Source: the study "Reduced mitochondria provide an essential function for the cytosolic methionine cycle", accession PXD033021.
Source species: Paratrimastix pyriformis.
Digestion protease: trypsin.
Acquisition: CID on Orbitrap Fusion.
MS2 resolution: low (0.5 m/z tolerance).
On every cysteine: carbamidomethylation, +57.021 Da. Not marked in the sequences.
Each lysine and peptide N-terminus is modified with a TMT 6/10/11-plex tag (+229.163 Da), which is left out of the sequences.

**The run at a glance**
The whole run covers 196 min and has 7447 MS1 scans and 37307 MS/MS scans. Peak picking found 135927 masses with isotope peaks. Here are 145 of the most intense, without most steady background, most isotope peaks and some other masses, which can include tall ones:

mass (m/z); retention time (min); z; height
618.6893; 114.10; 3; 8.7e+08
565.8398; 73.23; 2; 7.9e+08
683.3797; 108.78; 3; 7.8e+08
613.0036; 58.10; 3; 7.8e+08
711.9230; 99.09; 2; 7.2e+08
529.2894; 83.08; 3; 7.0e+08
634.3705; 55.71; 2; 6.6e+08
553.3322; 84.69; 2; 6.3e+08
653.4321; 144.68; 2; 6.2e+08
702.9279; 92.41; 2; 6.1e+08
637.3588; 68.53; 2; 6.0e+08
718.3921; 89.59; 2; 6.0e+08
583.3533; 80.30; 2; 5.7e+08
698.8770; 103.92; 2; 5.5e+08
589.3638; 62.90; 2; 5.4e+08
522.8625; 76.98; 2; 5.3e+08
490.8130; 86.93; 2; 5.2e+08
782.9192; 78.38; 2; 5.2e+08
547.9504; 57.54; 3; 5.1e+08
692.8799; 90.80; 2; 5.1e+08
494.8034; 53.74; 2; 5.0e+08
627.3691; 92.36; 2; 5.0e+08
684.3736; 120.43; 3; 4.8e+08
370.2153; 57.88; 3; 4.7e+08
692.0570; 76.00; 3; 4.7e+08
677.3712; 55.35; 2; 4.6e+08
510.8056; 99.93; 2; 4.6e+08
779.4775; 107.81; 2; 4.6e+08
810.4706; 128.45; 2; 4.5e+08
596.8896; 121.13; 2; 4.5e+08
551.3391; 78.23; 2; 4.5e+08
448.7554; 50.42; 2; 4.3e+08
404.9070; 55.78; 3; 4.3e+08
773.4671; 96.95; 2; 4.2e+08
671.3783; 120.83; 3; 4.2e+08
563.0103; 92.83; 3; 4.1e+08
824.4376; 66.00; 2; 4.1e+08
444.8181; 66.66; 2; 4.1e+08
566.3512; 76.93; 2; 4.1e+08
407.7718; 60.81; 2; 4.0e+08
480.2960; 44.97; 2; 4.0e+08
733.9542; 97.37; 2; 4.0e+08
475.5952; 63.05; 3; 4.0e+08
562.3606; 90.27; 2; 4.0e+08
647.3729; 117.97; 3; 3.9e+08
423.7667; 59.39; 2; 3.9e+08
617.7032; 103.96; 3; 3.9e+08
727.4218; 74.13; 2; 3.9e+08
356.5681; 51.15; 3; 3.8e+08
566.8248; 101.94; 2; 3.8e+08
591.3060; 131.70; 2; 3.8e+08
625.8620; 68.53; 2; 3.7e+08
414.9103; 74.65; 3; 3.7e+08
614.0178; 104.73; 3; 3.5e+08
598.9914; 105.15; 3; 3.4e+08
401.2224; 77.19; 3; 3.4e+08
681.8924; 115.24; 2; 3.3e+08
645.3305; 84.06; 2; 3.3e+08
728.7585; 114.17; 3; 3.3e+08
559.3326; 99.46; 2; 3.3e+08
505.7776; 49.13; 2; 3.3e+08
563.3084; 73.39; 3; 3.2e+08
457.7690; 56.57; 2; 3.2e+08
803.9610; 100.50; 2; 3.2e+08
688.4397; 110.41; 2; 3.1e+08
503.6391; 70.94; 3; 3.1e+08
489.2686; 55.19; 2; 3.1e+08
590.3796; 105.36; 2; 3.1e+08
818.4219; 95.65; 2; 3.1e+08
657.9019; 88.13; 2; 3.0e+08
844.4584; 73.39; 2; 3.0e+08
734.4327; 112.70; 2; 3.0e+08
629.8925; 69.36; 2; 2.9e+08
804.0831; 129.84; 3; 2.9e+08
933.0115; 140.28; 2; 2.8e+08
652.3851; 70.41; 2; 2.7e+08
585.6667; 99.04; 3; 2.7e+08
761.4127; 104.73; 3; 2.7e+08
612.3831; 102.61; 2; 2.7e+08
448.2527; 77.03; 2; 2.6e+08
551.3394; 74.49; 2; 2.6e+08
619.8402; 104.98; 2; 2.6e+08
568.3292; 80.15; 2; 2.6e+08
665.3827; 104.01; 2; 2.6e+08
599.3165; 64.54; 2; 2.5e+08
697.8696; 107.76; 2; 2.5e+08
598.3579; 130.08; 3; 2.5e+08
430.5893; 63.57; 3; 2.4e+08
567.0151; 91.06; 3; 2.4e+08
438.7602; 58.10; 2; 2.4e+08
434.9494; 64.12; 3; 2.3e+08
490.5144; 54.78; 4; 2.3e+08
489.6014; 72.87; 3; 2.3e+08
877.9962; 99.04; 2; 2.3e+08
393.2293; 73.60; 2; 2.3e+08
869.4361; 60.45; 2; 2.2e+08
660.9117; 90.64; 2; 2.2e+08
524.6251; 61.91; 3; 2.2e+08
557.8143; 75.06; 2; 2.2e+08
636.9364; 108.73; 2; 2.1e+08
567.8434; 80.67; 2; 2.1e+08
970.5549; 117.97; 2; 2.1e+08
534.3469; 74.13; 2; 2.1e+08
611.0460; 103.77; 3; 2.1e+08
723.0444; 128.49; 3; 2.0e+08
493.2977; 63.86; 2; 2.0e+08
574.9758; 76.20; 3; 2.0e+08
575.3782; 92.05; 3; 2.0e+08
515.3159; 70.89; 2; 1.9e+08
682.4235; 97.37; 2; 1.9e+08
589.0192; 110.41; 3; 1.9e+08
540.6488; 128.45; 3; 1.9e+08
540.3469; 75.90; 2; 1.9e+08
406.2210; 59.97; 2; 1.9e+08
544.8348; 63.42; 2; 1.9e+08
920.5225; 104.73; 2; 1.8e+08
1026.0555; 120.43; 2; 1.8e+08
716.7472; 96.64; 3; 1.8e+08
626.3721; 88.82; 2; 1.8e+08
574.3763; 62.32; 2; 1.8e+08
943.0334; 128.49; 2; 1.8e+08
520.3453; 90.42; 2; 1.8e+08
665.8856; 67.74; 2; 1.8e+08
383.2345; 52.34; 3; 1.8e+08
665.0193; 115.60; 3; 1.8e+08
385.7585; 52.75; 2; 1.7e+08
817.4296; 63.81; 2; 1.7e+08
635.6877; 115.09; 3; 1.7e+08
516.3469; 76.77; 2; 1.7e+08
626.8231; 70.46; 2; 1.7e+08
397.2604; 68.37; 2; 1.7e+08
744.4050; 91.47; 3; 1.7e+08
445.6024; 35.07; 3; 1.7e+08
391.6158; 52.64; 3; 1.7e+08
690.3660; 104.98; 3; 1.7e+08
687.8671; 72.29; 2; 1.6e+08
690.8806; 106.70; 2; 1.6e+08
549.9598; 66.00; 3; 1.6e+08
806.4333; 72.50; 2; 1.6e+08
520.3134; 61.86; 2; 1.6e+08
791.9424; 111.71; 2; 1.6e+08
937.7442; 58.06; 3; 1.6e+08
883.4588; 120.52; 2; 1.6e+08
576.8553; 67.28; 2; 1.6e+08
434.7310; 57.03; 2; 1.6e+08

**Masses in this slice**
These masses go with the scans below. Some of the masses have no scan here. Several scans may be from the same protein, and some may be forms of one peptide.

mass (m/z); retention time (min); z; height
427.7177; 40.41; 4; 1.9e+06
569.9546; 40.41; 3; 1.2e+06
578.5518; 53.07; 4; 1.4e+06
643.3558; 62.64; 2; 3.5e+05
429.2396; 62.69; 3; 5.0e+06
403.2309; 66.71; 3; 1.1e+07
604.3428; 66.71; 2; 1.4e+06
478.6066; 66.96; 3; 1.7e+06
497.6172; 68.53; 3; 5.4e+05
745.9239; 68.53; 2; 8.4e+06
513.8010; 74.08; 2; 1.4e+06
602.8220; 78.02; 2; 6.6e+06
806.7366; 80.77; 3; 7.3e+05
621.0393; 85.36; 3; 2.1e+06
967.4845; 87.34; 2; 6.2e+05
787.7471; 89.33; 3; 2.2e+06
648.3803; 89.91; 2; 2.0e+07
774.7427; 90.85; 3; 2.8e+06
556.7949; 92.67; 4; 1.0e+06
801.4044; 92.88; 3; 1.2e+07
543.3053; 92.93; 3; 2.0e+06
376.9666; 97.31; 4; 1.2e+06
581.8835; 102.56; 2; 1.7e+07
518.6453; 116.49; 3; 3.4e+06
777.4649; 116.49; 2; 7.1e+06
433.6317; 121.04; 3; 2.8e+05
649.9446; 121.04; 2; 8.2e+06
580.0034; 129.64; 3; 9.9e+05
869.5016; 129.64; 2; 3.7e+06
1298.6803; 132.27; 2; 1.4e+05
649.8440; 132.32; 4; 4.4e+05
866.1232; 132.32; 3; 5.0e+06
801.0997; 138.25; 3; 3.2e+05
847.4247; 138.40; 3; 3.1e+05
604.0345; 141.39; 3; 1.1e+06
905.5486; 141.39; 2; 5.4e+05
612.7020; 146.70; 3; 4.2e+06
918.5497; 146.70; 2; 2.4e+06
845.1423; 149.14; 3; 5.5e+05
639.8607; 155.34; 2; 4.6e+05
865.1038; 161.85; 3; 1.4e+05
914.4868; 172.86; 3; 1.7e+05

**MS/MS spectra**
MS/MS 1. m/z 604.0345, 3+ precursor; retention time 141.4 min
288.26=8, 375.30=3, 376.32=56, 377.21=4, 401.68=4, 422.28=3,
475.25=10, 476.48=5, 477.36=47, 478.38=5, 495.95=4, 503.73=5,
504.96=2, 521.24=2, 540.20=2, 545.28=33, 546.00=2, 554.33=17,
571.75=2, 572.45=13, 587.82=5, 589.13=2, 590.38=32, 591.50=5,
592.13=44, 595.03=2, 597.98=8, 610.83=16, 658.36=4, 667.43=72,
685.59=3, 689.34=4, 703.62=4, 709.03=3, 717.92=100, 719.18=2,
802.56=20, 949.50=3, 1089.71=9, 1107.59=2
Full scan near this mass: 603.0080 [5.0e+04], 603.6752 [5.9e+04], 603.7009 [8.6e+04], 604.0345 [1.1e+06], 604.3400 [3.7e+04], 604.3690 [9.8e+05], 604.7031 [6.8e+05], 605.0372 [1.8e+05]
Fragment ions: 376.32 is y1; 477.36 is y2; 703.62 is y4; 521.24 is b2; 689.34 is b4; 802.56 is b5; 949.50 is b6; 475.25 is b6++; 503.73 is b7++; 1107.59 is b8; 554.33 is b8++; 610.83 is b9++; 667.43 is b10++; 717.92 is b11++; 572.45 is y3-H2O; 685.59 is y4-H2O; 422.28 is y6-H2O++; 1089.71 is b8-H2O; 545.28 is b8-H2O++; 709.03 is b11-H2O++; 590.38 is y3 or a3; 377.21 is y1 iso1; 478.38 is y2 iso1
Proposed sequence: QYPAIFGTLLTK
Probability: 0.99
From: Carbohydrate kinase family protein (PAPYR_4994, A0ABQ8UK58)

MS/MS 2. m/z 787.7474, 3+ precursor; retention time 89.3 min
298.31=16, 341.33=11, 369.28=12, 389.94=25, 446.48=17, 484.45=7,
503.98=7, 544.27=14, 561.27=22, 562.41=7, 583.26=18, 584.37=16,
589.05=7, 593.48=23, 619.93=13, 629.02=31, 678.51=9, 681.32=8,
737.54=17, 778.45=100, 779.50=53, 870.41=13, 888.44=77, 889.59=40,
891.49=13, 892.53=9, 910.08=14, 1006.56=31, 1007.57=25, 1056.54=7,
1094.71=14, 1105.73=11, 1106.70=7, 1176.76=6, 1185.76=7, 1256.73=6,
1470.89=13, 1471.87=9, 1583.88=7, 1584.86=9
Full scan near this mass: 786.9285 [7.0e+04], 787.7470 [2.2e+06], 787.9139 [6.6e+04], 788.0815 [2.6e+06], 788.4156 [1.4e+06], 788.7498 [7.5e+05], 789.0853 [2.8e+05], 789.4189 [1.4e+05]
Fragment ions: 681.32 is y5; 341.33 is y5++; 778.45 is y6; 389.94 is y6++; 891.49 is y7; 446.48 is y7++; 1006.56 is y8; 503.98 is y8++; 1105.73 is y9; 369.28 is y9+++; 1176.76 is y10; 589.05 is y10++; 737.54 is y13++; 561.27 is b3; 888.44 is b6; 1056.54 is b8; 1185.76 is b9; 593.48 is b9++; 1256.73 is b10; 629.02 is b10++; 678.51 is b11++; 1583.88 is b13; 870.41 is b6-H2O; 619.93 is b10-H2O++; 562.41 is b3 iso1; 779.50 is y6 iso1; 889.59 is b6 iso1; 892.53 is y7 iso1; 1007.57 is y8 iso1; 1106.70 is y9 iso1
Proposed sequence: TETPETPAEAVDIPHQLQR
Probability: 0.99
From: Ubiquitin carboxyl-terminal hydrolase 47 (PAPYR_2360, A0ABQ8UT95)

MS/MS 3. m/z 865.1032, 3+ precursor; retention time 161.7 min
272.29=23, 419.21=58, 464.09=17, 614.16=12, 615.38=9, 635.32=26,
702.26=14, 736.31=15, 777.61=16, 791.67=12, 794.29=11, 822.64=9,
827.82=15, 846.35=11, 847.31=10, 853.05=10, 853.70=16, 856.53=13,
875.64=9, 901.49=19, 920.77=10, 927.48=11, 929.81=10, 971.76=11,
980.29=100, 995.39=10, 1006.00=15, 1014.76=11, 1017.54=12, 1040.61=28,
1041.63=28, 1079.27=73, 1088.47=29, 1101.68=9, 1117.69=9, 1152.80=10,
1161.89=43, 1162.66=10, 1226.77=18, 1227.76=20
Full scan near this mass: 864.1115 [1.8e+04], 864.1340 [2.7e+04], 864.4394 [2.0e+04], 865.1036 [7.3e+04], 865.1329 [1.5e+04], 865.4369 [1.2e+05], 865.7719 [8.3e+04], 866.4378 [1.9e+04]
Fragment ions: 272.29 is y2; 419.21 is y3; 635.32 is y5; 736.31 is y6; 777.61 is y12++; 856.53 is b6; 927.48 is b7; 1040.61 is b8; 1226.77 is b9; 929.81 is b14++; 980.29 is b15++; 1161.89 is b18++; 846.35 is y7-H2O; 1014.76 is b16-H2O++; 1079.27 is b17-H2O++; 1152.80 is b18-H2O++
Proposed sequence: GEAQLQAIWDQLM[Oxidation]QTSEFPR
Probability: 0.90
From: Xanthine dehydrogenase (PAPYR_7178, A0ABQ8UI25)

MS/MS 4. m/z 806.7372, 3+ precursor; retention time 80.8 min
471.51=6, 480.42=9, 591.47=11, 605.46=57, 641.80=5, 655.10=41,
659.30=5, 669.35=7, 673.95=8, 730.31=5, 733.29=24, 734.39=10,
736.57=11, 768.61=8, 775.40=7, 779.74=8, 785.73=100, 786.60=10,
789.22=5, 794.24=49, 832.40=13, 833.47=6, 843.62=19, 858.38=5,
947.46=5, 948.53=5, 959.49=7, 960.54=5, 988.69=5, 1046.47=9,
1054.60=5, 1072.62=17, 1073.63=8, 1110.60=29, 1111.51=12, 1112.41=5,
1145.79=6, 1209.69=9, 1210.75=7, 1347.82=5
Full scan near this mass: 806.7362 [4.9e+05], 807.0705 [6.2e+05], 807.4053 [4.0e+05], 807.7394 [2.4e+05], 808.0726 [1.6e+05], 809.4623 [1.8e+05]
Fragment ions: 733.29 is y6; 832.40 is y7; 947.46 is y8; 1110.60 is y9; 673.95 is y11++; 659.30 is b4; 858.38 is b6; 959.49 is b7; 480.42 is b7++; 1072.62 is b8; 1209.69 is b9; 655.10 is b10++; 736.57 is b11++; 794.24 is b12++; 843.62 is b13++; 1054.60 is b8-H2O; 605.46 is y10++ or b9++; 734.39 is y6 iso1; 833.47 is y7 iso1; 960.54 is b7 iso1; 1073.63 is b8 iso1; 1111.51 is y9 iso1; 1210.75 is b9 iso1
Proposed sequence: VDSQAQTLHVYDVPAM[Oxidation]NER
Probability: 0.99
From: Eukaryotic translation initiation factor 3 subunit B (PAPYR_5684, A0ABQ8UJ95)

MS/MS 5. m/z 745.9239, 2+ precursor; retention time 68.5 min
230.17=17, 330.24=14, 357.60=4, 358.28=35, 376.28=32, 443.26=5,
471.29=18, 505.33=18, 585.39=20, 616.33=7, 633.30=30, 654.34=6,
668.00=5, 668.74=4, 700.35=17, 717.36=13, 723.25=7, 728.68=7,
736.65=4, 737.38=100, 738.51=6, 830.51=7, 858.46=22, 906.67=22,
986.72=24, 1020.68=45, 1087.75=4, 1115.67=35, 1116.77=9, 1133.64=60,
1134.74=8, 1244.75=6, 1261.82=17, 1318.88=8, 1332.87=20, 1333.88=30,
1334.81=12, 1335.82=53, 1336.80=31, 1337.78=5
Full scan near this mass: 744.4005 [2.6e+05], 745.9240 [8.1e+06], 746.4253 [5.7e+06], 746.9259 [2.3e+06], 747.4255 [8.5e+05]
Fragment ions: 376.28 is y1; 505.33 is y2; 633.30 is y3; 906.67 is y5; 1020.68 is y6; 1133.64 is y7; 358.28 is b1; 471.29 is b2; 585.39 is b3; 858.46 is b5; 986.72 is b6; 1115.67 is b7; 616.33 is y3-NH3; 330.24 is a1; 443.26 is a2; 717.36 is a4; 830.51 is a5; 1087.75 is a7; 737.38 is prec-H2O++; 1116.77 is b7 iso1; 1134.74 is y7 iso1
Proposed sequence: QLNCIQEK
Probability: 0.99
From: Xanthine dehydrogenase (PAPYR_7178, A0ABQ8UI25)

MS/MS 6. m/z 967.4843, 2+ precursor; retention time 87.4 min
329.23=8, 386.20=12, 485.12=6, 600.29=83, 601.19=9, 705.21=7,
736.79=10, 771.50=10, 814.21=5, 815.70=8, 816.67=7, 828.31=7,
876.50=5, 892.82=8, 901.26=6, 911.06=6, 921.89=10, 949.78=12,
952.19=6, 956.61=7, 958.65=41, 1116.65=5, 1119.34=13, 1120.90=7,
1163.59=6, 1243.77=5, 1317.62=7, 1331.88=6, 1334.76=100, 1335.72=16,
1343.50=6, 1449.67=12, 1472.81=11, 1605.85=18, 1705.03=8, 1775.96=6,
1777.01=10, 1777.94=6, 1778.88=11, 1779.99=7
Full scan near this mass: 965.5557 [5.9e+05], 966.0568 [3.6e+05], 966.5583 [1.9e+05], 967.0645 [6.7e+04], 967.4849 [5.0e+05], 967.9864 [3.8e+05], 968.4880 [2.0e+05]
Fragment ions: 705.21 is y6; 1163.59 is y11; 1334.76 is y13; 1449.67 is y14; 1605.85 is y16; 329.23 is b1; 386.20 is b2; 600.29 is b4; 771.50 is b6; 828.31 is b7; 956.61 is b9; 1116.65 is b10; 1343.50 is b12; 1472.81 is b13; 1317.62 is y13-NH3; 958.65 is prec-H2O++; 601.19 is b4 iso1; 1335.72 is y13 iso1
Proposed sequence: VGVDGNGGACLNELSSR
Probability: 0.99
From: Carbohydrate kinase family protein (PAPYR_4994, A0ABQ8UK58)

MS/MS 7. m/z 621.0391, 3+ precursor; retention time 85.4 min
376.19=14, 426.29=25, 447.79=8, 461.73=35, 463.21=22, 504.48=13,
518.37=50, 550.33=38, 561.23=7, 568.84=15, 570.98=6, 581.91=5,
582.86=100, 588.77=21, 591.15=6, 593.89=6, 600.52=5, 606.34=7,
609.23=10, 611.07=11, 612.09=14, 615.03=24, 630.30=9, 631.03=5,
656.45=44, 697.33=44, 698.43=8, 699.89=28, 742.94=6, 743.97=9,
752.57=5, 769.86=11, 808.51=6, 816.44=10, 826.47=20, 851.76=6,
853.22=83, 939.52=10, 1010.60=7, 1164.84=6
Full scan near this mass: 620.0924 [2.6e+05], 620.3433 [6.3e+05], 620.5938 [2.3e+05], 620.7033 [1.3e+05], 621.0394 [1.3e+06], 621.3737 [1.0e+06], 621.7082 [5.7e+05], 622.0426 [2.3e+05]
Fragment ions: 376.19 is y1; 463.21 is y2; 550.33 is y3; 697.33 is y4; 826.47 is y5; 939.52 is y6; 1010.60 is y7; 426.29 is b3++; 461.73 is b4++; 518.37 is b5++; 1164.84 is b6; 582.86 is b6++; 656.45 is b7++; 699.89 is b8++; 615.03 is prec-H2O+++; 698.43 is y4 iso1
Proposed sequence: KYTALEFSSK
Probability: 0.99
From: Carbohydrate kinase family protein (PAPYR_4994, A0ABQ8UK58)

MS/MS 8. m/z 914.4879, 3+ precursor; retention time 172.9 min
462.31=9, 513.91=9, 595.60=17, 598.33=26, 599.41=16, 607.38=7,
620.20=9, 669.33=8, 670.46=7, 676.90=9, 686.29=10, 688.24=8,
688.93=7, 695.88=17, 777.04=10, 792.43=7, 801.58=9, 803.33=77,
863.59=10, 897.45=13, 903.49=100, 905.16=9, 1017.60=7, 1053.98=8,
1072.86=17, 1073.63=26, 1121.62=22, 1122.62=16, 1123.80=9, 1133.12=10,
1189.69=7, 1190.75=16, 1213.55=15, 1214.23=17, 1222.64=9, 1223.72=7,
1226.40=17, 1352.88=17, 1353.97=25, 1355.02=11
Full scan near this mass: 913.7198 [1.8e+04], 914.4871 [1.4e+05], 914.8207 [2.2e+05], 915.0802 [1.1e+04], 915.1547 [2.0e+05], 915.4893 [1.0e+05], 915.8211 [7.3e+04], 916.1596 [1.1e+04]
Fragment ions: 598.33 is y6; 669.33 is y7; 777.04 is y14++; 686.29 is b4; 513.91 is b7++; 1189.69 is b8; 1352.88 is b9; 863.59 is b12++; 1072.86 is b16++; 1213.55 is b19++; 897.45 is y9-H2O; 905.16 is b13-H2O++
Proposed sequence: EDIVINLYYPYLTDMAPAIAAR
Probability: 0.60
From: Ubiquitin carboxyl-terminal hydrolase 47 (PAPYR_2360, A0ABQ8UT95), if the peptide is right

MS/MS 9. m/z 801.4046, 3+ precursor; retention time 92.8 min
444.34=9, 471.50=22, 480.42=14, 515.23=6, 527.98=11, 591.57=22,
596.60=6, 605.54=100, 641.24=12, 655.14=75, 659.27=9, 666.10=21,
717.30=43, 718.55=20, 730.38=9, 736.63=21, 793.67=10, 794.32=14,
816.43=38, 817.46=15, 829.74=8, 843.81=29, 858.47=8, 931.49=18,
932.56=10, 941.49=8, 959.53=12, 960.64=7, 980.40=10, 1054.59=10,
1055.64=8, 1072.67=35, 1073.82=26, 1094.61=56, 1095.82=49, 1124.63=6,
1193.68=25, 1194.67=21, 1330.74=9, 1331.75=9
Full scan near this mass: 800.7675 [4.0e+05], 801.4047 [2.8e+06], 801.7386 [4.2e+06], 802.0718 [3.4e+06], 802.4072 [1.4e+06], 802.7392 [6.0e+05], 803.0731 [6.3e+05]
Relative to scan 4, this peptide measures about 16.00 Da lighter. Shared peaks include that scan's b6, b7, b7++, b8, b10++, b11++, b12++ and b13++. Moved by the same mass, divided by the ion's charge: that scan's y6 to 717.30, y7 to 816.43, y8 to 931.49, y9 to 1094.61, y11++ to 666.10.
Fragment ions: 717.30 is y6; 816.43 is y7; 931.49 is y8; 1094.61 is y9; 1193.68 is y10; 1330.74 is y11; 666.10 is y11++; 980.40 is y17++; 444.34 is b2; 659.27 is b4; 730.38 is b5; 858.47 is b6; 959.53 is b7; 480.42 is b7++; 1072.67 is b8; 605.54 is b9++; 655.14 is b10++; 736.63 is b11++; 794.32 is b12++; 843.81 is b13++; 941.49 is b7-H2O; 1054.59 is b8-H2O; 596.60 is b9-H2O++; 817.46 is y7 iso1; 932.56 is y8 iso1; 960.64 is b7 iso1; 1073.82 is b8 iso1; 1194.67 is y10 iso1; 1331.75 is y11 iso1
Proposed sequence: VDSQAQTLHVYDVPAMNER
Probability: 0.99
From: Eukaryotic translation initiation factor 3 subunit B (PAPYR_5684, A0ABQ8UJ95)

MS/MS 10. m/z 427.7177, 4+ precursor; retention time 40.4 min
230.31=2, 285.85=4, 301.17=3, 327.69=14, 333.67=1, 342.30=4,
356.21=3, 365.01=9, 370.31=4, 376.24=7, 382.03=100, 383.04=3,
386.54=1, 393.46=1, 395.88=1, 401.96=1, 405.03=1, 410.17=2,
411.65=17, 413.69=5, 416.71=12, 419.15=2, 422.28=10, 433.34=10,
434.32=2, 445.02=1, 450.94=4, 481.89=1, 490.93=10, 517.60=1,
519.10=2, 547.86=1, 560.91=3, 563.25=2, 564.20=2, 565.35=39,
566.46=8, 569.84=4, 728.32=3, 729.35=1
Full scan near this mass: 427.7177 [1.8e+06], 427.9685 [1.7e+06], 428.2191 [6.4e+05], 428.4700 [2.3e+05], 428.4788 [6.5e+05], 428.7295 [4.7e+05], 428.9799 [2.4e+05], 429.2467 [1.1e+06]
Fragment ions: 376.24 is y1; 285.85 is y3++; 327.69 is y7+++; 382.03 is y8+++; 565.35 is b3; 569.84 is b8++; 560.91 is b8-H2O++; 422.28 is y6++ or a2; 433.34 is y2 or b5++; 490.93 is y7++ or b6++; 566.46 is b3 iso1
Proposed sequence: YGDYHDGTHGK
Probability: 0.99
From: protein-tyrosine-phosphatase (PAPYR_1863, A0ABQ8UYB5)

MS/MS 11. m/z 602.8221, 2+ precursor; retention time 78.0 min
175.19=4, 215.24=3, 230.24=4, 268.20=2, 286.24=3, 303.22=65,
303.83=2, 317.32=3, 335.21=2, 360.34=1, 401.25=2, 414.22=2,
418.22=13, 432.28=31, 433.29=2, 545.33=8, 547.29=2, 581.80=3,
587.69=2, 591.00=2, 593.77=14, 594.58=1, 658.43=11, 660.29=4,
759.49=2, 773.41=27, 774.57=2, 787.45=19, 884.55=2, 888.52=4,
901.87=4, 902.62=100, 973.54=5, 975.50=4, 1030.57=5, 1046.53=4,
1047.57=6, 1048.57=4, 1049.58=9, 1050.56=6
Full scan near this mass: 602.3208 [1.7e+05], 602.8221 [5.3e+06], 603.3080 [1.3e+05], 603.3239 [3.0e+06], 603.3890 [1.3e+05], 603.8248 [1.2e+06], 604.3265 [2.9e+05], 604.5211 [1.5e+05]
Fragment ions: 175.19 is y1; 303.22 is y3; 418.22 is y4; 547.29 is y5; 660.29 is y6; 773.41 is y7; 888.52 is y8; 317.32 is b1; 432.28 is b2; 545.33 is b3; 658.43 is b4; 787.45 is b5; 902.62 is b6; 973.54 is b7; 1030.57 is b8; 215.24 is y2-NH3; 286.24 is y3-NH3; 401.25 is y4-NH3; 414.22 is b2-H2O; 884.55 is b6-H2O; 593.77 is prec-H2O++; 433.29 is b2 iso1; 774.57 is y7 iso1
Proposed sequence: SDLLEDAGR
Probability: 0.99
From: Xanthine dehydrogenase (PAPYR_7178, A0ABQ8UI25)

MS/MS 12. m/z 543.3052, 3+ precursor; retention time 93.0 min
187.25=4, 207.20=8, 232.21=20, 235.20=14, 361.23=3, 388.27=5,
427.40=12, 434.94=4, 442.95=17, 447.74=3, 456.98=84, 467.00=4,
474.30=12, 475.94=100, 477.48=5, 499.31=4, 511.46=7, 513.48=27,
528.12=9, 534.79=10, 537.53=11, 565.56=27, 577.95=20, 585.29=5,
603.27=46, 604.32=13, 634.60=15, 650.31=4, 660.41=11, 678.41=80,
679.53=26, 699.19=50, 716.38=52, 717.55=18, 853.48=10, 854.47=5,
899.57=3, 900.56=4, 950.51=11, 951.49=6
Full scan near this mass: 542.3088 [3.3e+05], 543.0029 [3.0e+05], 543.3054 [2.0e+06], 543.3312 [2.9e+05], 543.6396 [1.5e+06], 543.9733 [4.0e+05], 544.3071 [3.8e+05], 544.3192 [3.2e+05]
Fragment ions: 232.21 is y2; 361.23 is y3; 474.30 is y4; 603.27 is y5; 716.38 is y6; 853.48 is y7; 427.40 is y7++; 950.51 is y8; 475.94 is y8++; 678.41 is b4; 456.98 is b6++; 513.48 is b7++; 577.95 is b8++; 634.60 is b9++; 699.19 is b10++; 585.29 is y5-H2O; 467.00 is y8-H2O++; 660.41 is b4-H2O; 447.74 is b6-H2O++; 537.53 is prec-H2O+++; 604.32 is y5 iso1; 679.53 is b4 iso1; 717.55 is y6 iso1; 854.47 is y7 iso1; 951.49 is y8 iso1
Proposed sequence: AYTIPHIEIEGR
Probability: 0.99
From: Xanthine dehydrogenase (PAPYR_7178, A0ABQ8UI25)

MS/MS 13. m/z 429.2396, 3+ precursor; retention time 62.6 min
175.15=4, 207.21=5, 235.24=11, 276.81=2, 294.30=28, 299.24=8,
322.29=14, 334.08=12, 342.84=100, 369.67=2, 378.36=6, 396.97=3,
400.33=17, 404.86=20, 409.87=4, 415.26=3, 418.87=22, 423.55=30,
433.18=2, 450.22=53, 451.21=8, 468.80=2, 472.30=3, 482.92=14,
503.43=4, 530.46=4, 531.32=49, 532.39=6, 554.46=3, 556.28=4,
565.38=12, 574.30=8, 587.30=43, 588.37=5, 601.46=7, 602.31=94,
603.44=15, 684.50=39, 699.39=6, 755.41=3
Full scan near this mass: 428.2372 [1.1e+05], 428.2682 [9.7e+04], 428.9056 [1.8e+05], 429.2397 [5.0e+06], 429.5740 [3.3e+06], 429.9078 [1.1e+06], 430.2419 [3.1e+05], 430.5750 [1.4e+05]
Fragment ions: 175.15 is y1; 322.29 is y2; 450.22 is y3; 587.30 is y4; 294.30 is y4++; 684.50 is y5; 342.84 is y5++; 755.41 is y6; 378.36 is y6++; 472.30 is y8++; 400.33 is b2; 531.32 is b3; 602.31 is b4; 699.39 is b5; 418.87 is b6++; 482.92 is b7++; 556.28 is b8++; 433.18 is y3-NH3; 409.87 is b6-H2O++; 423.55 is prec-H2O+++; 451.21 is y3 iso1; 532.39 is b3 iso1; 588.37 is y4 iso1; 603.44 is b4 iso1
Proposed sequence: LGMAPHQFR
Probability: 0.99
From: Xanthine dehydrogenase (PAPYR_7178, A0ABQ8UI25)

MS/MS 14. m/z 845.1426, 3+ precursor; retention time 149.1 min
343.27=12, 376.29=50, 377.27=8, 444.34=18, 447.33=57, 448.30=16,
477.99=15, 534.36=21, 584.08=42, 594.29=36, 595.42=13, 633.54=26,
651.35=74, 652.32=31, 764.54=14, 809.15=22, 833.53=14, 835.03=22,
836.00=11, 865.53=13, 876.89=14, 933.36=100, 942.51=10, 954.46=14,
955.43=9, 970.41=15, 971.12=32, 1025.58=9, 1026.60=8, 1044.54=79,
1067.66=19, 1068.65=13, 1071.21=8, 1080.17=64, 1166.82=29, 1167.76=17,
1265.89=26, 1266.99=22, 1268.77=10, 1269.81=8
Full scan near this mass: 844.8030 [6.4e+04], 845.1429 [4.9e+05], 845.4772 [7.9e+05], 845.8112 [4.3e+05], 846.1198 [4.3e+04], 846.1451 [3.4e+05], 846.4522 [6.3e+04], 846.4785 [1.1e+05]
Fragment ions: 376.29 is y1; 447.33 is y2; 594.29 is y3; 651.35 is y4; 764.54 is y5; 865.53 is y6; 1025.58 is y7; 1268.77 is y9; 933.36 is y15++; 343.27 is b1; 444.34 is b2; 954.46 is b8; 477.99 is b8++; 1067.66 is b9; 534.36 is b9++; 1166.82 is b10; 584.08 is b10++; 1265.89 is b11; 633.54 is b11++; 835.03 is b14++; 970.41 is b17++; 1044.54 is b18++; 377.27 is y1 iso1; 448.30 is y2 iso1; 595.42 is y3 iso1; 652.32 is y4 iso1; 955.43 is b8 iso1; 1068.65 is b9 iso1; 1167.76 is b10 iso1; 1266.99 is b11 iso1; 1269.81 is y9 iso1
Proposed sequence: LTPGADGLLVVDQCTLGFAK
Probability: 0.99
From: Xanthine dehydrogenase (PAPYR_7178, A0ABQ8UI25)

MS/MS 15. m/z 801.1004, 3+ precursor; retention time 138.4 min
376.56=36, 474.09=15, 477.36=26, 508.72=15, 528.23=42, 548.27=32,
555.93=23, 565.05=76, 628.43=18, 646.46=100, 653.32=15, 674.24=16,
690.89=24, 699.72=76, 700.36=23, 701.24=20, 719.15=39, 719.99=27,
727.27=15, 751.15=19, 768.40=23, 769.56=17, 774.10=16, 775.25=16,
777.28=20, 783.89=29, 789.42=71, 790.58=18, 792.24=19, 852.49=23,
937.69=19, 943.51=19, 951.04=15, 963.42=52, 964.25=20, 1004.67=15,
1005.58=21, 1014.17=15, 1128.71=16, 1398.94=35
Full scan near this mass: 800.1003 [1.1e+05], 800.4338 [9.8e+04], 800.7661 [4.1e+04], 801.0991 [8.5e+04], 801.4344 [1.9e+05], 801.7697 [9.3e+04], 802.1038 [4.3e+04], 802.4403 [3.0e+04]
Fragment ions: 477.36 is y2; 548.27 is y3; 777.28 is y5; 963.42 is y7; 937.69 is y15++; 528.23 is b3; 852.49 is b7; 1128.71 is b9; 565.05 is b9++; 646.46 is b10++; 628.43 is y9-H2O++; 1004.67 is b17-H2O++; 555.93 is b9-H2O++ or y8++; 964.25 is y7 iso1
Proposed sequence: NAIPGGIYLYFGENN[Deamidated]ATK
Probability: 0.70
Other contenders: NAIPGGIYLYFGEN[Deamidated]NATK (0.30)
From: Eukaryotic translation initiation factor 3 subunit B (PAPYR_5684, A0ABQ8UJ95)

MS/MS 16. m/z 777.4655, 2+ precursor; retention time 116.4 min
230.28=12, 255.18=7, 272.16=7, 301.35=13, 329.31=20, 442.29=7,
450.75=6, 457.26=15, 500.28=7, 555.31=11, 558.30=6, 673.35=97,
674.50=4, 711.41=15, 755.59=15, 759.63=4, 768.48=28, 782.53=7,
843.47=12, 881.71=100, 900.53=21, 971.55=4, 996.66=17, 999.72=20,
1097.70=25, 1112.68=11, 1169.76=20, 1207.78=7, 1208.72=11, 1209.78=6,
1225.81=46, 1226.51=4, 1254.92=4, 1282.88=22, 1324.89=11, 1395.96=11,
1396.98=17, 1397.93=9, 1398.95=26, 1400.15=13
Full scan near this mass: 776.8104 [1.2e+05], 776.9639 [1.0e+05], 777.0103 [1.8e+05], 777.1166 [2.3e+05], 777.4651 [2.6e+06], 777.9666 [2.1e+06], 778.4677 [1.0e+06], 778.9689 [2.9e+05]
Fragment ions: 272.16 is y2; 442.29 is y4; 555.31 is y5; 711.41 is y7; 782.53 is y8; 881.71 is y9; 996.66 is y10; 1097.70 is y11; 1225.81 is y12; 329.31 is b1; 457.26 is b2; 558.30 is b3; 673.35 is b4; 843.47 is b6; 900.53 is b7; 999.72 is b8; 1112.68 is b9; 1169.76 is b10; 1282.88 is b11; 255.18 is y2-NH3; 1207.78 is y12-H2O; 1208.72 is y12-NH3; 755.59 is b5-NH3; 301.35 is a1; 971.55 is a8; 1254.92 is a11; 768.48 is prec-H2O++; 674.50 is b4 iso1; 1209.78 is y12-NH3 iso1
Proposed sequence: VQTDVAGVLGIPR
Probability: 0.99
From: Xanthine dehydrogenase (PAPYR_7178, A0ABQ8UI25)

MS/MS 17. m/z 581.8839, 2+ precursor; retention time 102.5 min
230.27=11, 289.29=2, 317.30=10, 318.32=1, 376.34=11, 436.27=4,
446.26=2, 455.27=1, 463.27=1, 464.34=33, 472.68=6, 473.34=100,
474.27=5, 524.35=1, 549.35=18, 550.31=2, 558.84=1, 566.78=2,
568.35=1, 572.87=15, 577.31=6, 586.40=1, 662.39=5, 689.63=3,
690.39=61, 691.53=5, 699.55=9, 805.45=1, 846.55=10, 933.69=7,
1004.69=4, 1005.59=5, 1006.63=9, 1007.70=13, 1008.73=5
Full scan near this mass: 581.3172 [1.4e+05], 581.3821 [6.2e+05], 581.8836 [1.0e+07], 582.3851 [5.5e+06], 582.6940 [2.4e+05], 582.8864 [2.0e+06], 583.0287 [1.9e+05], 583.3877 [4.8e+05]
Fragment ions: no ion series assigned
Proposed sequence: unidentified

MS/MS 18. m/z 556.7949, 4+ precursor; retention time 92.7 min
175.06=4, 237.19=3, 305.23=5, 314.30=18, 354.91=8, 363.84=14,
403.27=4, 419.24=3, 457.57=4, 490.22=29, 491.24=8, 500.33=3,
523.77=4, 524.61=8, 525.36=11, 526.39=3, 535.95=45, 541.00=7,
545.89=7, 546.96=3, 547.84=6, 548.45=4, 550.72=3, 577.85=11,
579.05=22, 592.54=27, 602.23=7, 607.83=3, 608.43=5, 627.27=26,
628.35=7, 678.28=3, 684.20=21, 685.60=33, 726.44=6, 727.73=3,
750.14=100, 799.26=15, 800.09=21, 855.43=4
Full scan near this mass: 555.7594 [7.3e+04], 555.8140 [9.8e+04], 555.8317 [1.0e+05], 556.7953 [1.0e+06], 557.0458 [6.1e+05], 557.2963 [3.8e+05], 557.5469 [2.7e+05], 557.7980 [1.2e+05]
Fragment ions: 175.06 is y1; 403.27 is y3; 490.22 is y4; 627.27 is y5; 314.30 is y5++; 726.44 is y6; 855.43 is y7; 577.85 is y9++; 535.95 is b7++; 592.54 is b8++; 685.60 is b9++; 799.26 is b11++; 579.05 is b12+++; 684.20 is b15+++; 750.14 is b10++ or y12++; 491.24 is y4 iso1; 628.35 is y5 iso1
Proposed sequence: RPLETEDLWEVHSLDR
Probability: 0.99
From: Multidrug resistance-associated protein (PAPYR_4695, A0ABQ8URN4)

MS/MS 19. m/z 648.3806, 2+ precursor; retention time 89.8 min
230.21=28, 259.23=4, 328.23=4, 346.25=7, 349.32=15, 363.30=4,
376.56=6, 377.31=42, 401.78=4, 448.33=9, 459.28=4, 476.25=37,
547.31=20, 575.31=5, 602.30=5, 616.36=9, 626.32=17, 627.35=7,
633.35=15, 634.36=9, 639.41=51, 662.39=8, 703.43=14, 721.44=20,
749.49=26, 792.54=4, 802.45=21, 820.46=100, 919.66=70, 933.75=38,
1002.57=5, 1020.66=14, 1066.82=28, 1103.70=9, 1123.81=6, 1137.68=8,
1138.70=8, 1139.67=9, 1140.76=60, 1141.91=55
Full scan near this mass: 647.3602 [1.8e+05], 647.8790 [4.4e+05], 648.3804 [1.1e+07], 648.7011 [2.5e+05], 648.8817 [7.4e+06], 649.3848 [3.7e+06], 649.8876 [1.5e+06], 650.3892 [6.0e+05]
Fragment ions: 363.30 is y3; 575.31 is y5; 662.39 is y6; 749.49 is y7; 820.46 is y8; 919.66 is y9; 377.31 is b1; 547.31 is b3; 721.44 is b5; 933.75 is b7; 1020.66 is b8; 259.23 is y2-NH3; 346.25 is y3-NH3; 401.78 is y8-H2O++; 616.36 is b4-H2O; 703.43 is b5-H2O; 1002.57 is b8-H2O; 1103.70 is b9-H2O; 349.32 is a1; 448.33 is a2; 792.54 is a6; 476.25 is y4 or b2; 802.45 is b6-H2O or y8-H2O; 639.41 is prec-H2O++
Proposed sequence: FVASSVISTR
Probability: 0.99
From: Eukaryotic translation initiation factor 3 subunit B (PAPYR_5684, A0ABQ8UJ95)

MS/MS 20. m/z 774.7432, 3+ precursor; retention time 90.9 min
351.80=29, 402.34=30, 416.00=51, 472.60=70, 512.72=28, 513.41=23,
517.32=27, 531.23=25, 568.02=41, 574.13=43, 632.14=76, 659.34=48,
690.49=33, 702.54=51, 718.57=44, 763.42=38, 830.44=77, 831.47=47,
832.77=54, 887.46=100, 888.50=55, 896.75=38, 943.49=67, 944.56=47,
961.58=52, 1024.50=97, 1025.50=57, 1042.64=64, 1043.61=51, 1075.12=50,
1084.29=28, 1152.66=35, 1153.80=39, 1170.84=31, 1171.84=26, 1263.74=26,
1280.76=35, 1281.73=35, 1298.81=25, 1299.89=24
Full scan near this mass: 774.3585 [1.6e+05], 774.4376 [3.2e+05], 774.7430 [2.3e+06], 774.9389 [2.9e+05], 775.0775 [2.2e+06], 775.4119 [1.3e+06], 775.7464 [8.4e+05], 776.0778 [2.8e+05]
Fragment ions: 402.34 is y3; 531.23 is y4; 659.34 is y5; 887.46 is y7; 1024.50 is y8; 512.72 is y8++; 1152.66 is y9; 1280.76 is y10; 690.49 is y11++; 517.32 is b2; 351.80 is b4++; 830.44 is b5; 943.49 is b6; 1042.64 is b7; 1298.81 is b9; 718.57 is b10++; 832.77 is b12++; 896.75 is b13++; 831.47 is b5 iso1; 888.50 is y7 iso1; 944.56 is b6 iso1; 1025.50 is y8 iso1; 1043.61 is b7 iso1; 1281.73 is y10 iso1; 1299.89 is b9 iso1
Proposed sequence: WTGQQLVQQHDIQELNR
Probability: 0.99
From: Ubiquitin carboxyl-terminal hydrolase 47 (PAPYR_2360, A0ABQ8UT95)

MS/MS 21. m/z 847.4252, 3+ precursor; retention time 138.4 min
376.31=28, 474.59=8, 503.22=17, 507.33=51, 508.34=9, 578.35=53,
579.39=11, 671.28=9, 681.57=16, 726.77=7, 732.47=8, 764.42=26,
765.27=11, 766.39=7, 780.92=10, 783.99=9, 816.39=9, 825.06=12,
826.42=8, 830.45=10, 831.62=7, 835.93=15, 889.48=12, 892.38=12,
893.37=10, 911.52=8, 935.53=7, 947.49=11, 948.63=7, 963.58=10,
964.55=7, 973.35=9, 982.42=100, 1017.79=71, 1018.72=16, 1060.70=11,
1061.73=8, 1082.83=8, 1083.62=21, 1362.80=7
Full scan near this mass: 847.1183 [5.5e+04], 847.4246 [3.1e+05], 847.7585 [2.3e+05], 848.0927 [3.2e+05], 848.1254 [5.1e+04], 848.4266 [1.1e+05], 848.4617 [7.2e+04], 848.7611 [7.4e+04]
Fragment ions: 376.31 is y1; 507.33 is y2; 578.35 is y3; 764.42 is y4; 892.38 is y5; 963.58 is y6; 935.53 is y14++; 503.22 is b2; 671.28 is b4; 947.49 is b6; 1060.70 is b7; 681.57 is b10++; 825.06 is b13++; 982.42 is b15++; 1017.79 is b16++; 1082.83 is b17++; 508.34 is y2 iso1; 579.39 is y3 iso1; 765.27 is y4 iso1; 948.63 is b6 iso1; 964.55 is y6 iso1; 1061.73 is b7 iso1
Proposed sequence: CIPAFEIDGESEAQWAMK
Probability: 0.99
From: Uncharacterized protein (PAPYR_364, A0ABQ8V0F4)

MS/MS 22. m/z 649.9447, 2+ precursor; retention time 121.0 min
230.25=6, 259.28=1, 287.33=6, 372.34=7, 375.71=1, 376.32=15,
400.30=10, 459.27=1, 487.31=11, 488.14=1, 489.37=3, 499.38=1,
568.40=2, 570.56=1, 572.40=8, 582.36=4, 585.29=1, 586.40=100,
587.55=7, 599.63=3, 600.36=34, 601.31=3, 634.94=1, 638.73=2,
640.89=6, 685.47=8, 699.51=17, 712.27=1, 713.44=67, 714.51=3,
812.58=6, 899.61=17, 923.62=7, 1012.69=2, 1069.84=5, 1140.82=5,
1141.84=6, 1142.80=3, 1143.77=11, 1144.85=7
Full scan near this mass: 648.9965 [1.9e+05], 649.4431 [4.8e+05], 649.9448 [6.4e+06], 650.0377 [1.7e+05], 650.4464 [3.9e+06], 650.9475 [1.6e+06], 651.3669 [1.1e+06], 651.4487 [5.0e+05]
Fragment ions: 376.32 is y1; 489.37 is y2; 586.40 is y3; 699.51 is y4; 812.58 is y5; 899.61 is y6; 287.33 is b1; 400.30 is b2; 487.31 is b3; 600.36 is b4; 713.44 is b5; 923.62 is b7; 568.40 is y3-H2O; 582.36 is b4-H2O; 372.34 is a2; 459.27 is a3; 572.40 is a4; 685.47 is a5; 640.89 is prec-H2O++; 488.14 is b3 iso1; 587.55 is y3 iso1; 601.31 is b4 iso1; 714.51 is b5 iso1
Proposed sequence: GISLIPLK
Probability: 0.99
From: Xanthine dehydrogenase (PAPYR_7178, A0ABQ8UI25)

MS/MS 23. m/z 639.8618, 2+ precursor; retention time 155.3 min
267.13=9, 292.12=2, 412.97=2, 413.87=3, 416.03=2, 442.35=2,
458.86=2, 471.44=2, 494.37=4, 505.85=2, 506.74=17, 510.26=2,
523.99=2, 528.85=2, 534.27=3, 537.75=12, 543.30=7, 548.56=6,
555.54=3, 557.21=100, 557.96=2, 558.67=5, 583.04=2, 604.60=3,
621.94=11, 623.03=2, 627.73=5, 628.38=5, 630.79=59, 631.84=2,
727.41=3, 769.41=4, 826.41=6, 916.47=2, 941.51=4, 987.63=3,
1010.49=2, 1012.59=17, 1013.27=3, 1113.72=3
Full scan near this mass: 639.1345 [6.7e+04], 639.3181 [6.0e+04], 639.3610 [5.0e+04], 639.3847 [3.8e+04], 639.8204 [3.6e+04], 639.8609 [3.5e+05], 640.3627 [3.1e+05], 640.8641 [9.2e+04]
Fragment ions: 267.13 is y2; 442.35 is b2; 555.54 is b3; 727.41 is b5; 826.41 is b6; 941.51 is b7; 1012.59 is b8; 1113.72 is b9; 534.27 is y5-H2O; 630.79 is prec-H2O++
Proposed sequence: LVLGDVDATF
Probability: 0.99
From: Xanthine dehydrogenase (PAPYR_7178, A0ABQ8UI25)

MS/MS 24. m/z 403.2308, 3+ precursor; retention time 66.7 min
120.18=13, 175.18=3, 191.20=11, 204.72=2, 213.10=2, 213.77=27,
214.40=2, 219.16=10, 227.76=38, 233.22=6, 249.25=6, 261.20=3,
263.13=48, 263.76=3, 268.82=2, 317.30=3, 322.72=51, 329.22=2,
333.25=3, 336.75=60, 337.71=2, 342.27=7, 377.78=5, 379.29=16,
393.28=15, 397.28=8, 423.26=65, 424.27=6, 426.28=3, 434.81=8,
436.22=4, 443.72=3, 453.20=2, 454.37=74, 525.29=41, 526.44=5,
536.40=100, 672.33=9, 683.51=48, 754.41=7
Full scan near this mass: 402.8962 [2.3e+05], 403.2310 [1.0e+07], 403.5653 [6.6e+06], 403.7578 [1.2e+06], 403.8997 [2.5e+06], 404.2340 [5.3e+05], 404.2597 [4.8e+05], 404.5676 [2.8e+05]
Fragment ions: 175.18 is y1; 423.26 is y3; 536.40 is y4; 268.82 is y4++; 683.51 is y5; 342.27 is y5++; 754.41 is y6; 377.78 is y6++; 317.30 is b1; 454.37 is b2; 227.76 is b2++; 525.29 is b3; 263.13 is b3++; 672.33 is b4; 336.75 is b4++; 393.28 is b5++; 443.72 is b6++; 333.25 is y5-H2O++; 436.22 is b2-H2O; 434.81 is b6-H2O++; 426.28 is a2; 397.28 is prec-H2O+++; 120.18 is Imm-F; 424.27 is y3 iso1; 526.44 is b3 iso1
Proposed sequence: SHAFITFR
Probability: 0.99
From: Eukaryotic translation initiation factor 3 subunit B (PAPYR_5684, A0ABQ8UJ95)

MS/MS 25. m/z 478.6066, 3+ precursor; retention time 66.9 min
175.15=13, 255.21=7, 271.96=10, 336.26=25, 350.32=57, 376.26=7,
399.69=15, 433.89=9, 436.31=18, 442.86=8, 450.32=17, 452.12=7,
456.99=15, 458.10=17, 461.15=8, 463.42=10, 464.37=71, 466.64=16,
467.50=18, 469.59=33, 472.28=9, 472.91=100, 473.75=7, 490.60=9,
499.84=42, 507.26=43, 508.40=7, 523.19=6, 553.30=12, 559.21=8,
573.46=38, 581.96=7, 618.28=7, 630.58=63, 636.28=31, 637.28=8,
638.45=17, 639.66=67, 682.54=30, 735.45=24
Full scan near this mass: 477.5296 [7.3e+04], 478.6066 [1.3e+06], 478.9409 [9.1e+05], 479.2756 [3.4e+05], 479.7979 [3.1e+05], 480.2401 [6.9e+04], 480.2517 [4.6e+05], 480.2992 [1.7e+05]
Fragment ions: 175.15 is y1; 436.31 is y3; 507.26 is y4; 636.28 is y5; 735.45 is y6; 350.32 is b4++; 399.69 is b5++; 464.37 is b6++; 499.84 is b7++; 573.46 is b8++; 630.58 is b9++; 618.28 is y5-H2O; 472.91 is prec-H2O+++; 508.40 is y4 iso1; 637.28 is y5 iso1
Proposed sequence: RLAEVEAFNR
Probability: 0.99
From: Xanthine dehydrogenase (PAPYR_7178, A0ABQ8UI25)

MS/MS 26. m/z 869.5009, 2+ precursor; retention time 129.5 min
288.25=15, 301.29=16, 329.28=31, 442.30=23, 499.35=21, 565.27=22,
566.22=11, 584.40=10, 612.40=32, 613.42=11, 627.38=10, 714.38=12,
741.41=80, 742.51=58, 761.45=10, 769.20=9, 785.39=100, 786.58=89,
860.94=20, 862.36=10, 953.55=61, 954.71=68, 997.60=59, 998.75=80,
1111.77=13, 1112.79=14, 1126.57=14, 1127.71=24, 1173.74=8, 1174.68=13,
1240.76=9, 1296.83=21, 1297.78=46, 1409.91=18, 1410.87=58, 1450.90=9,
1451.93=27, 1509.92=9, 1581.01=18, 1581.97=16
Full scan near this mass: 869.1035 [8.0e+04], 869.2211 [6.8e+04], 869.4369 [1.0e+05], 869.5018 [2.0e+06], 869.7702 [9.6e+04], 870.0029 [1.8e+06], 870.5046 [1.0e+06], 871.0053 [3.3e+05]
Fragment ions: 288.25 is y2; 627.38 is y5; 714.38 is y6; 785.39 is y7; 997.60 is y9; 1126.57 is y10; 1296.83 is y12; 1409.91 is y13; 329.28 is b1; 442.30 is b2; 499.35 is b3; 612.40 is b4; 741.41 is b5; 953.55 is b7; 1111.77 is b9; 1450.90 is b12; 301.29 is a1; 584.40 is a4; 613.42 is b4 iso1
Proposed sequence: VLGLEPDASPLEIR
Probability: 0.99
From: protein-tyrosine-phosphatase (PAPYR_1863, A0ABQ8UYB5)

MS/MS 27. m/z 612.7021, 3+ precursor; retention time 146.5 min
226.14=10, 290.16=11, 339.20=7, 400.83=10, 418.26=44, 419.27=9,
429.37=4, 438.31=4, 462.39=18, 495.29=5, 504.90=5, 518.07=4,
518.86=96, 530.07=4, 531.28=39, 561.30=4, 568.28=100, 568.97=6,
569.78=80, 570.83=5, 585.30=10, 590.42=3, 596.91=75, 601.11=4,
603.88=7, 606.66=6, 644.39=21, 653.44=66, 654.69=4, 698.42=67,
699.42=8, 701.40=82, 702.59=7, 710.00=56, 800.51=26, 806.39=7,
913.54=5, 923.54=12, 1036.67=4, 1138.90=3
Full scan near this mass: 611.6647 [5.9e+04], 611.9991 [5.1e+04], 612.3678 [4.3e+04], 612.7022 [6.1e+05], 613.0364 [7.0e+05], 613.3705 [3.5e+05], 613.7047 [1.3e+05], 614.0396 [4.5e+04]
Fragment ions: 290.16 is y2; 418.26 is y3; 531.28 is y4; 644.39 is y5; 701.40 is y6; 800.51 is y7; 400.83 is y7++; 913.54 is y8; 569.78 is y10++; 429.37 is b2; 585.30 is b4; 698.42 is b5; 923.54 is b7; 462.39 is b7++; 1036.67 is b8; 518.86 is b8++; 596.91 is b10++; 653.44 is b11++; 710.00 is b12++; 568.28 is b9++ or b4-NH3; 606.66 is prec-H2O+++; 419.27 is y3 iso1; 699.42 is b5 iso1; 702.59 is y6 iso1
Proposed sequence: AQVGLPQLVGLLQDR
Probability: 0.99
From: Xanthine dehydrogenase (PAPYR_7178, A0ABQ8UI25)

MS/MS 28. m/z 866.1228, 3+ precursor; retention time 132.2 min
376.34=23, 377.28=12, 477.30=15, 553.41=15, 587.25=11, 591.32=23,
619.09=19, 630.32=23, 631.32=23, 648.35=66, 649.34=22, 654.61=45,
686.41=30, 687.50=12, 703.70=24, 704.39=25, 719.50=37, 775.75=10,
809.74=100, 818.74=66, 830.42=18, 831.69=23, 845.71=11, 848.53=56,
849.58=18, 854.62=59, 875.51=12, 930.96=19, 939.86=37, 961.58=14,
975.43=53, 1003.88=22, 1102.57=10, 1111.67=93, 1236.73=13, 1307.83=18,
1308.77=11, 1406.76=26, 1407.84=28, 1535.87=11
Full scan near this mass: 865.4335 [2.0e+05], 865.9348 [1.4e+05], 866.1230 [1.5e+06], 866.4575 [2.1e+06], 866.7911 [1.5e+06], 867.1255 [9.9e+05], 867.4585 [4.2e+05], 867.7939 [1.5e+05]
Fragment ions: 376.34 is y1; 477.30 is y2; 591.32 is y3; 648.35 is y4; 719.50 is y5; 848.53 is y6; 961.58 is y7; 686.41 is b4; 553.41 is b8++; 1236.73 is b9; 619.09 is b9++; 1307.83 is b10; 654.61 is b10++; 1406.76 is b11; 818.74 is b13++; 939.86 is b15++; 975.43 is b16++; 1003.88 is b17++; 830.42 is y6-H2O; 809.74 is b13-H2O++; 649.34 is y4 iso1; 687.50 is b4 iso1; 849.58 is y6 iso1; 1308.77 is b10 iso1; 1407.84 is b11 iso1
Proposed sequence: FPLVSCDGMAVQTIEAGNTK
Probability: 0.99
From: Xanthine dehydrogenase (PAPYR_7178, A0ABQ8UI25)

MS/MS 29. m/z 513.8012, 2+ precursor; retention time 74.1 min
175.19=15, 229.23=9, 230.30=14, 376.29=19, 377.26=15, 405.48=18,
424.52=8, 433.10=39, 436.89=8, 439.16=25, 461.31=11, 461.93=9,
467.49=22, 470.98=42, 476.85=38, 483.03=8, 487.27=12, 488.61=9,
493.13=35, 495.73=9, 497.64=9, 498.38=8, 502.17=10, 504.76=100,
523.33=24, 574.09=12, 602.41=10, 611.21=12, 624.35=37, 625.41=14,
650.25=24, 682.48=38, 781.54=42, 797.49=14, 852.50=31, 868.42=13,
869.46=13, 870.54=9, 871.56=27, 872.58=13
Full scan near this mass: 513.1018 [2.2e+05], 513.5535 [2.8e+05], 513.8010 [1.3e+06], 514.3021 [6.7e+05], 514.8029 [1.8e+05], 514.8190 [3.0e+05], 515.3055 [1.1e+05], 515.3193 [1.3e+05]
Fragment ions: 175.19 is y1; 487.27 is y5; 650.25 is y6; 377.26 is b1; 682.48 is b4; 781.54 is b5; 852.50 is b6; 504.76 is prec-H2O++
Proposed sequence: FYAAVAR
Probability: 0.99
From: Xanthine dehydrogenase (PAPYR_7178, A0ABQ8UI25)

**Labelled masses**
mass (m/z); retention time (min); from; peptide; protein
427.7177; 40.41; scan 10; YGDYHDGTHGK; protein-tyrosine-phosphatase (A0ABQ8UYB5)
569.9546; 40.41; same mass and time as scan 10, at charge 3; YGDYHDGTHGK; protein-tyrosine-phosphatase (A0ABQ8UYB5)
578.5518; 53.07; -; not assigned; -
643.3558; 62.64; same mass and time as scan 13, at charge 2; LGMAPHQFR; Xanthine dehydrogenase (A0ABQ8UI25)
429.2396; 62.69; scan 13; LGMAPHQFR; Xanthine dehydrogenase (A0ABQ8UI25)
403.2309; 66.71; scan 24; SHAFITFR; Eukaryotic translation initiation factor 3 subunit B (A0ABQ8UJ95)
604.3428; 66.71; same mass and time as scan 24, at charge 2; SHAFITFR; Eukaryotic translation initiation factor 3 subunit B (A0ABQ8UJ95)
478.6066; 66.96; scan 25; RLAEVEAFNR; Xanthine dehydrogenase (A0ABQ8UI25)
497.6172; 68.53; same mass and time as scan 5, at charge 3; QLNCIQEK; Xanthine dehydrogenase (A0ABQ8UI25)
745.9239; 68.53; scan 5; QLNCIQEK; Xanthine dehydrogenase (A0ABQ8UI25)
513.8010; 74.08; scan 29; FYAAVAR; Xanthine dehydrogenase (A0ABQ8UI25)
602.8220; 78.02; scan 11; SDLLEDAGR; Xanthine dehydrogenase (A0ABQ8UI25)
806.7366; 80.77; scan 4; VDSQAQTLHVYDVPAM[Oxidation]NER; Eukaryotic translation initiation factor 3 subunit B (A0ABQ8UJ95)
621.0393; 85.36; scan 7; KYTALEFSSK; Carbohydrate kinase family protein (A0ABQ8UK58)
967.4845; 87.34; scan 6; VGVDGNGGACLNELSSR; Carbohydrate kinase family protein (A0ABQ8UK58)
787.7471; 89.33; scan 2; TETPETPAEAVDIPHQLQR; Ubiquitin carboxyl-terminal hydrolase 47 (A0ABQ8UT95)
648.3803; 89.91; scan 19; FVASSVISTR; Eukaryotic translation initiation factor 3 subunit B (A0ABQ8UJ95)
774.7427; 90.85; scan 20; WTGQQLVQQHDIQELNR; Ubiquitin carboxyl-terminal hydrolase 47 (A0ABQ8UT95)
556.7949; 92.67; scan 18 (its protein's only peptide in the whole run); RPLETEDLWEVHSLDR; Multidrug resistance-associated protein (A0ABQ8URN4) (rests on one peptide)
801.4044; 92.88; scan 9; VDSQAQTLHVYDVPAMNER; Eukaryotic translation initiation factor 3 subunit B (A0ABQ8UJ95)
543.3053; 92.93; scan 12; AYTIPHIEIEGR; Xanthine dehydrogenase (A0ABQ8UI25)
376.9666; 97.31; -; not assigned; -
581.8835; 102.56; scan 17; not assigned; -
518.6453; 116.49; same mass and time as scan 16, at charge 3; VQTDVAGVLGIPR; Xanthine dehydrogenase (A0ABQ8UI25)
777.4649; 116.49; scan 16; VQTDVAGVLGIPR; Xanthine dehydrogenase (A0ABQ8UI25)
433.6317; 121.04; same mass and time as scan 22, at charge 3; GISLIPLK; Xanthine dehydrogenase (A0ABQ8UI25)
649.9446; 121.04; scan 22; GISLIPLK; Xanthine dehydrogenase (A0ABQ8UI25)
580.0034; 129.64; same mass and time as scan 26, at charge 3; VLGLEPDASPLEIR; protein-tyrosine-phosphatase (A0ABQ8UYB5)
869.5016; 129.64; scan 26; VLGLEPDASPLEIR; protein-tyrosine-phosphatase (A0ABQ8UYB5)
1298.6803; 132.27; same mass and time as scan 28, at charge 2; FPLVSCDGMAVQTIEAGNTK; Xanthine dehydrogenase (A0ABQ8UI25)
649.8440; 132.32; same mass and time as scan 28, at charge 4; FPLVSCDGMAVQTIEAGNTK; Xanthine dehydrogenase (A0ABQ8UI25)
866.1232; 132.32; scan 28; FPLVSCDGMAVQTIEAGNTK; Xanthine dehydrogenase (A0ABQ8UI25)
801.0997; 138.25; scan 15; NAIPGGIYLYFGENN[Deamidated]ATK (site uncertain); Eukaryotic translation initiation factor 3 subunit B (A0ABQ8UJ95)
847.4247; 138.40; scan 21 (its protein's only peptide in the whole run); CIPAFEIDGESEAQWAMK; Uncharacterized protein (A0ABQ8V0F4) (rests on one peptide)
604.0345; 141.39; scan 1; QYPAIFGTLLTK; Carbohydrate kinase family protein (A0ABQ8UK58)
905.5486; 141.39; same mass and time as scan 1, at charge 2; QYPAIFGTLLTK; Carbohydrate kinase family protein (A0ABQ8UK58)
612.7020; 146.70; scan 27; AQVGLPQLVGLLQDR; Xanthine dehydrogenase (A0ABQ8UI25)
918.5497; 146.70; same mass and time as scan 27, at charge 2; AQVGLPQLVGLLQDR; Xanthine dehydrogenase (A0ABQ8UI25)
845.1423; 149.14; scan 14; LTPGADGLLVVDQCTLGFAK; Xanthine dehydrogenase (A0ABQ8UI25)
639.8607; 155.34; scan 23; LVLGDVDATF; Xanthine dehydrogenase (A0ABQ8UI25)
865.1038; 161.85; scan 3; GEAQLQAIWDQLM[Oxidation]QTSEFPR; Xanthine dehydrogenase (A0ABQ8UI25)
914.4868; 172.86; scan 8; EDIVINLYYPYLTDMAPAIAAR (uncertain); Ubiquitin carboxyl-terminal hydrolase 47 (A0ABQ8UT95), if the peptide is right

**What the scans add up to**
- Scans 1, 6 and 7: 3 peptides of Carbohydrate kinase family protein (PAPYR_4994, A0ABQ8UK58). These scans cover residues 39-48, 82-98 and 194-205 of its 351 residues.
- Scans 2 and 20: 2 peptides of Ubiquitin carboxyl-terminal hydrolase 47 (PAPYR_2360, A0ABQ8UT95). These scans cover residues 361-379 and 403-419 of its 2256 residues. Scan 8 may belong here too.
- Scans 3, 5, 11, 12, 13, 14, 16, 22, 23, 25, 27, 28 and 29: 13 peptides of Xanthine dehydrogenase (PAPYR_7178, A0ABQ8UI25). These scans cover residues 72-91, 95-102, 300-314, 361-380, 483-489, 669-678, 727-739, 843-854, 889-897, 933-962, 970-977 and 1149-1157 of its 1290 residues.
- Scans 4, 9, 15, 19 and 24: 4 peptides of Eukaryotic translation initiation factor 3 subunit B (PAPYR_5684, A0ABQ8UJ95). These scans cover residues 63-88, 335-353 and 554-563 of its 745 residues.
- Scans 10 and 26: 2 peptides of protein-tyrosine-phosphatase (PAPYR_1863, A0ABQ8UYB5). These scans cover residues 434-447 and 494-504 of its 552 residues.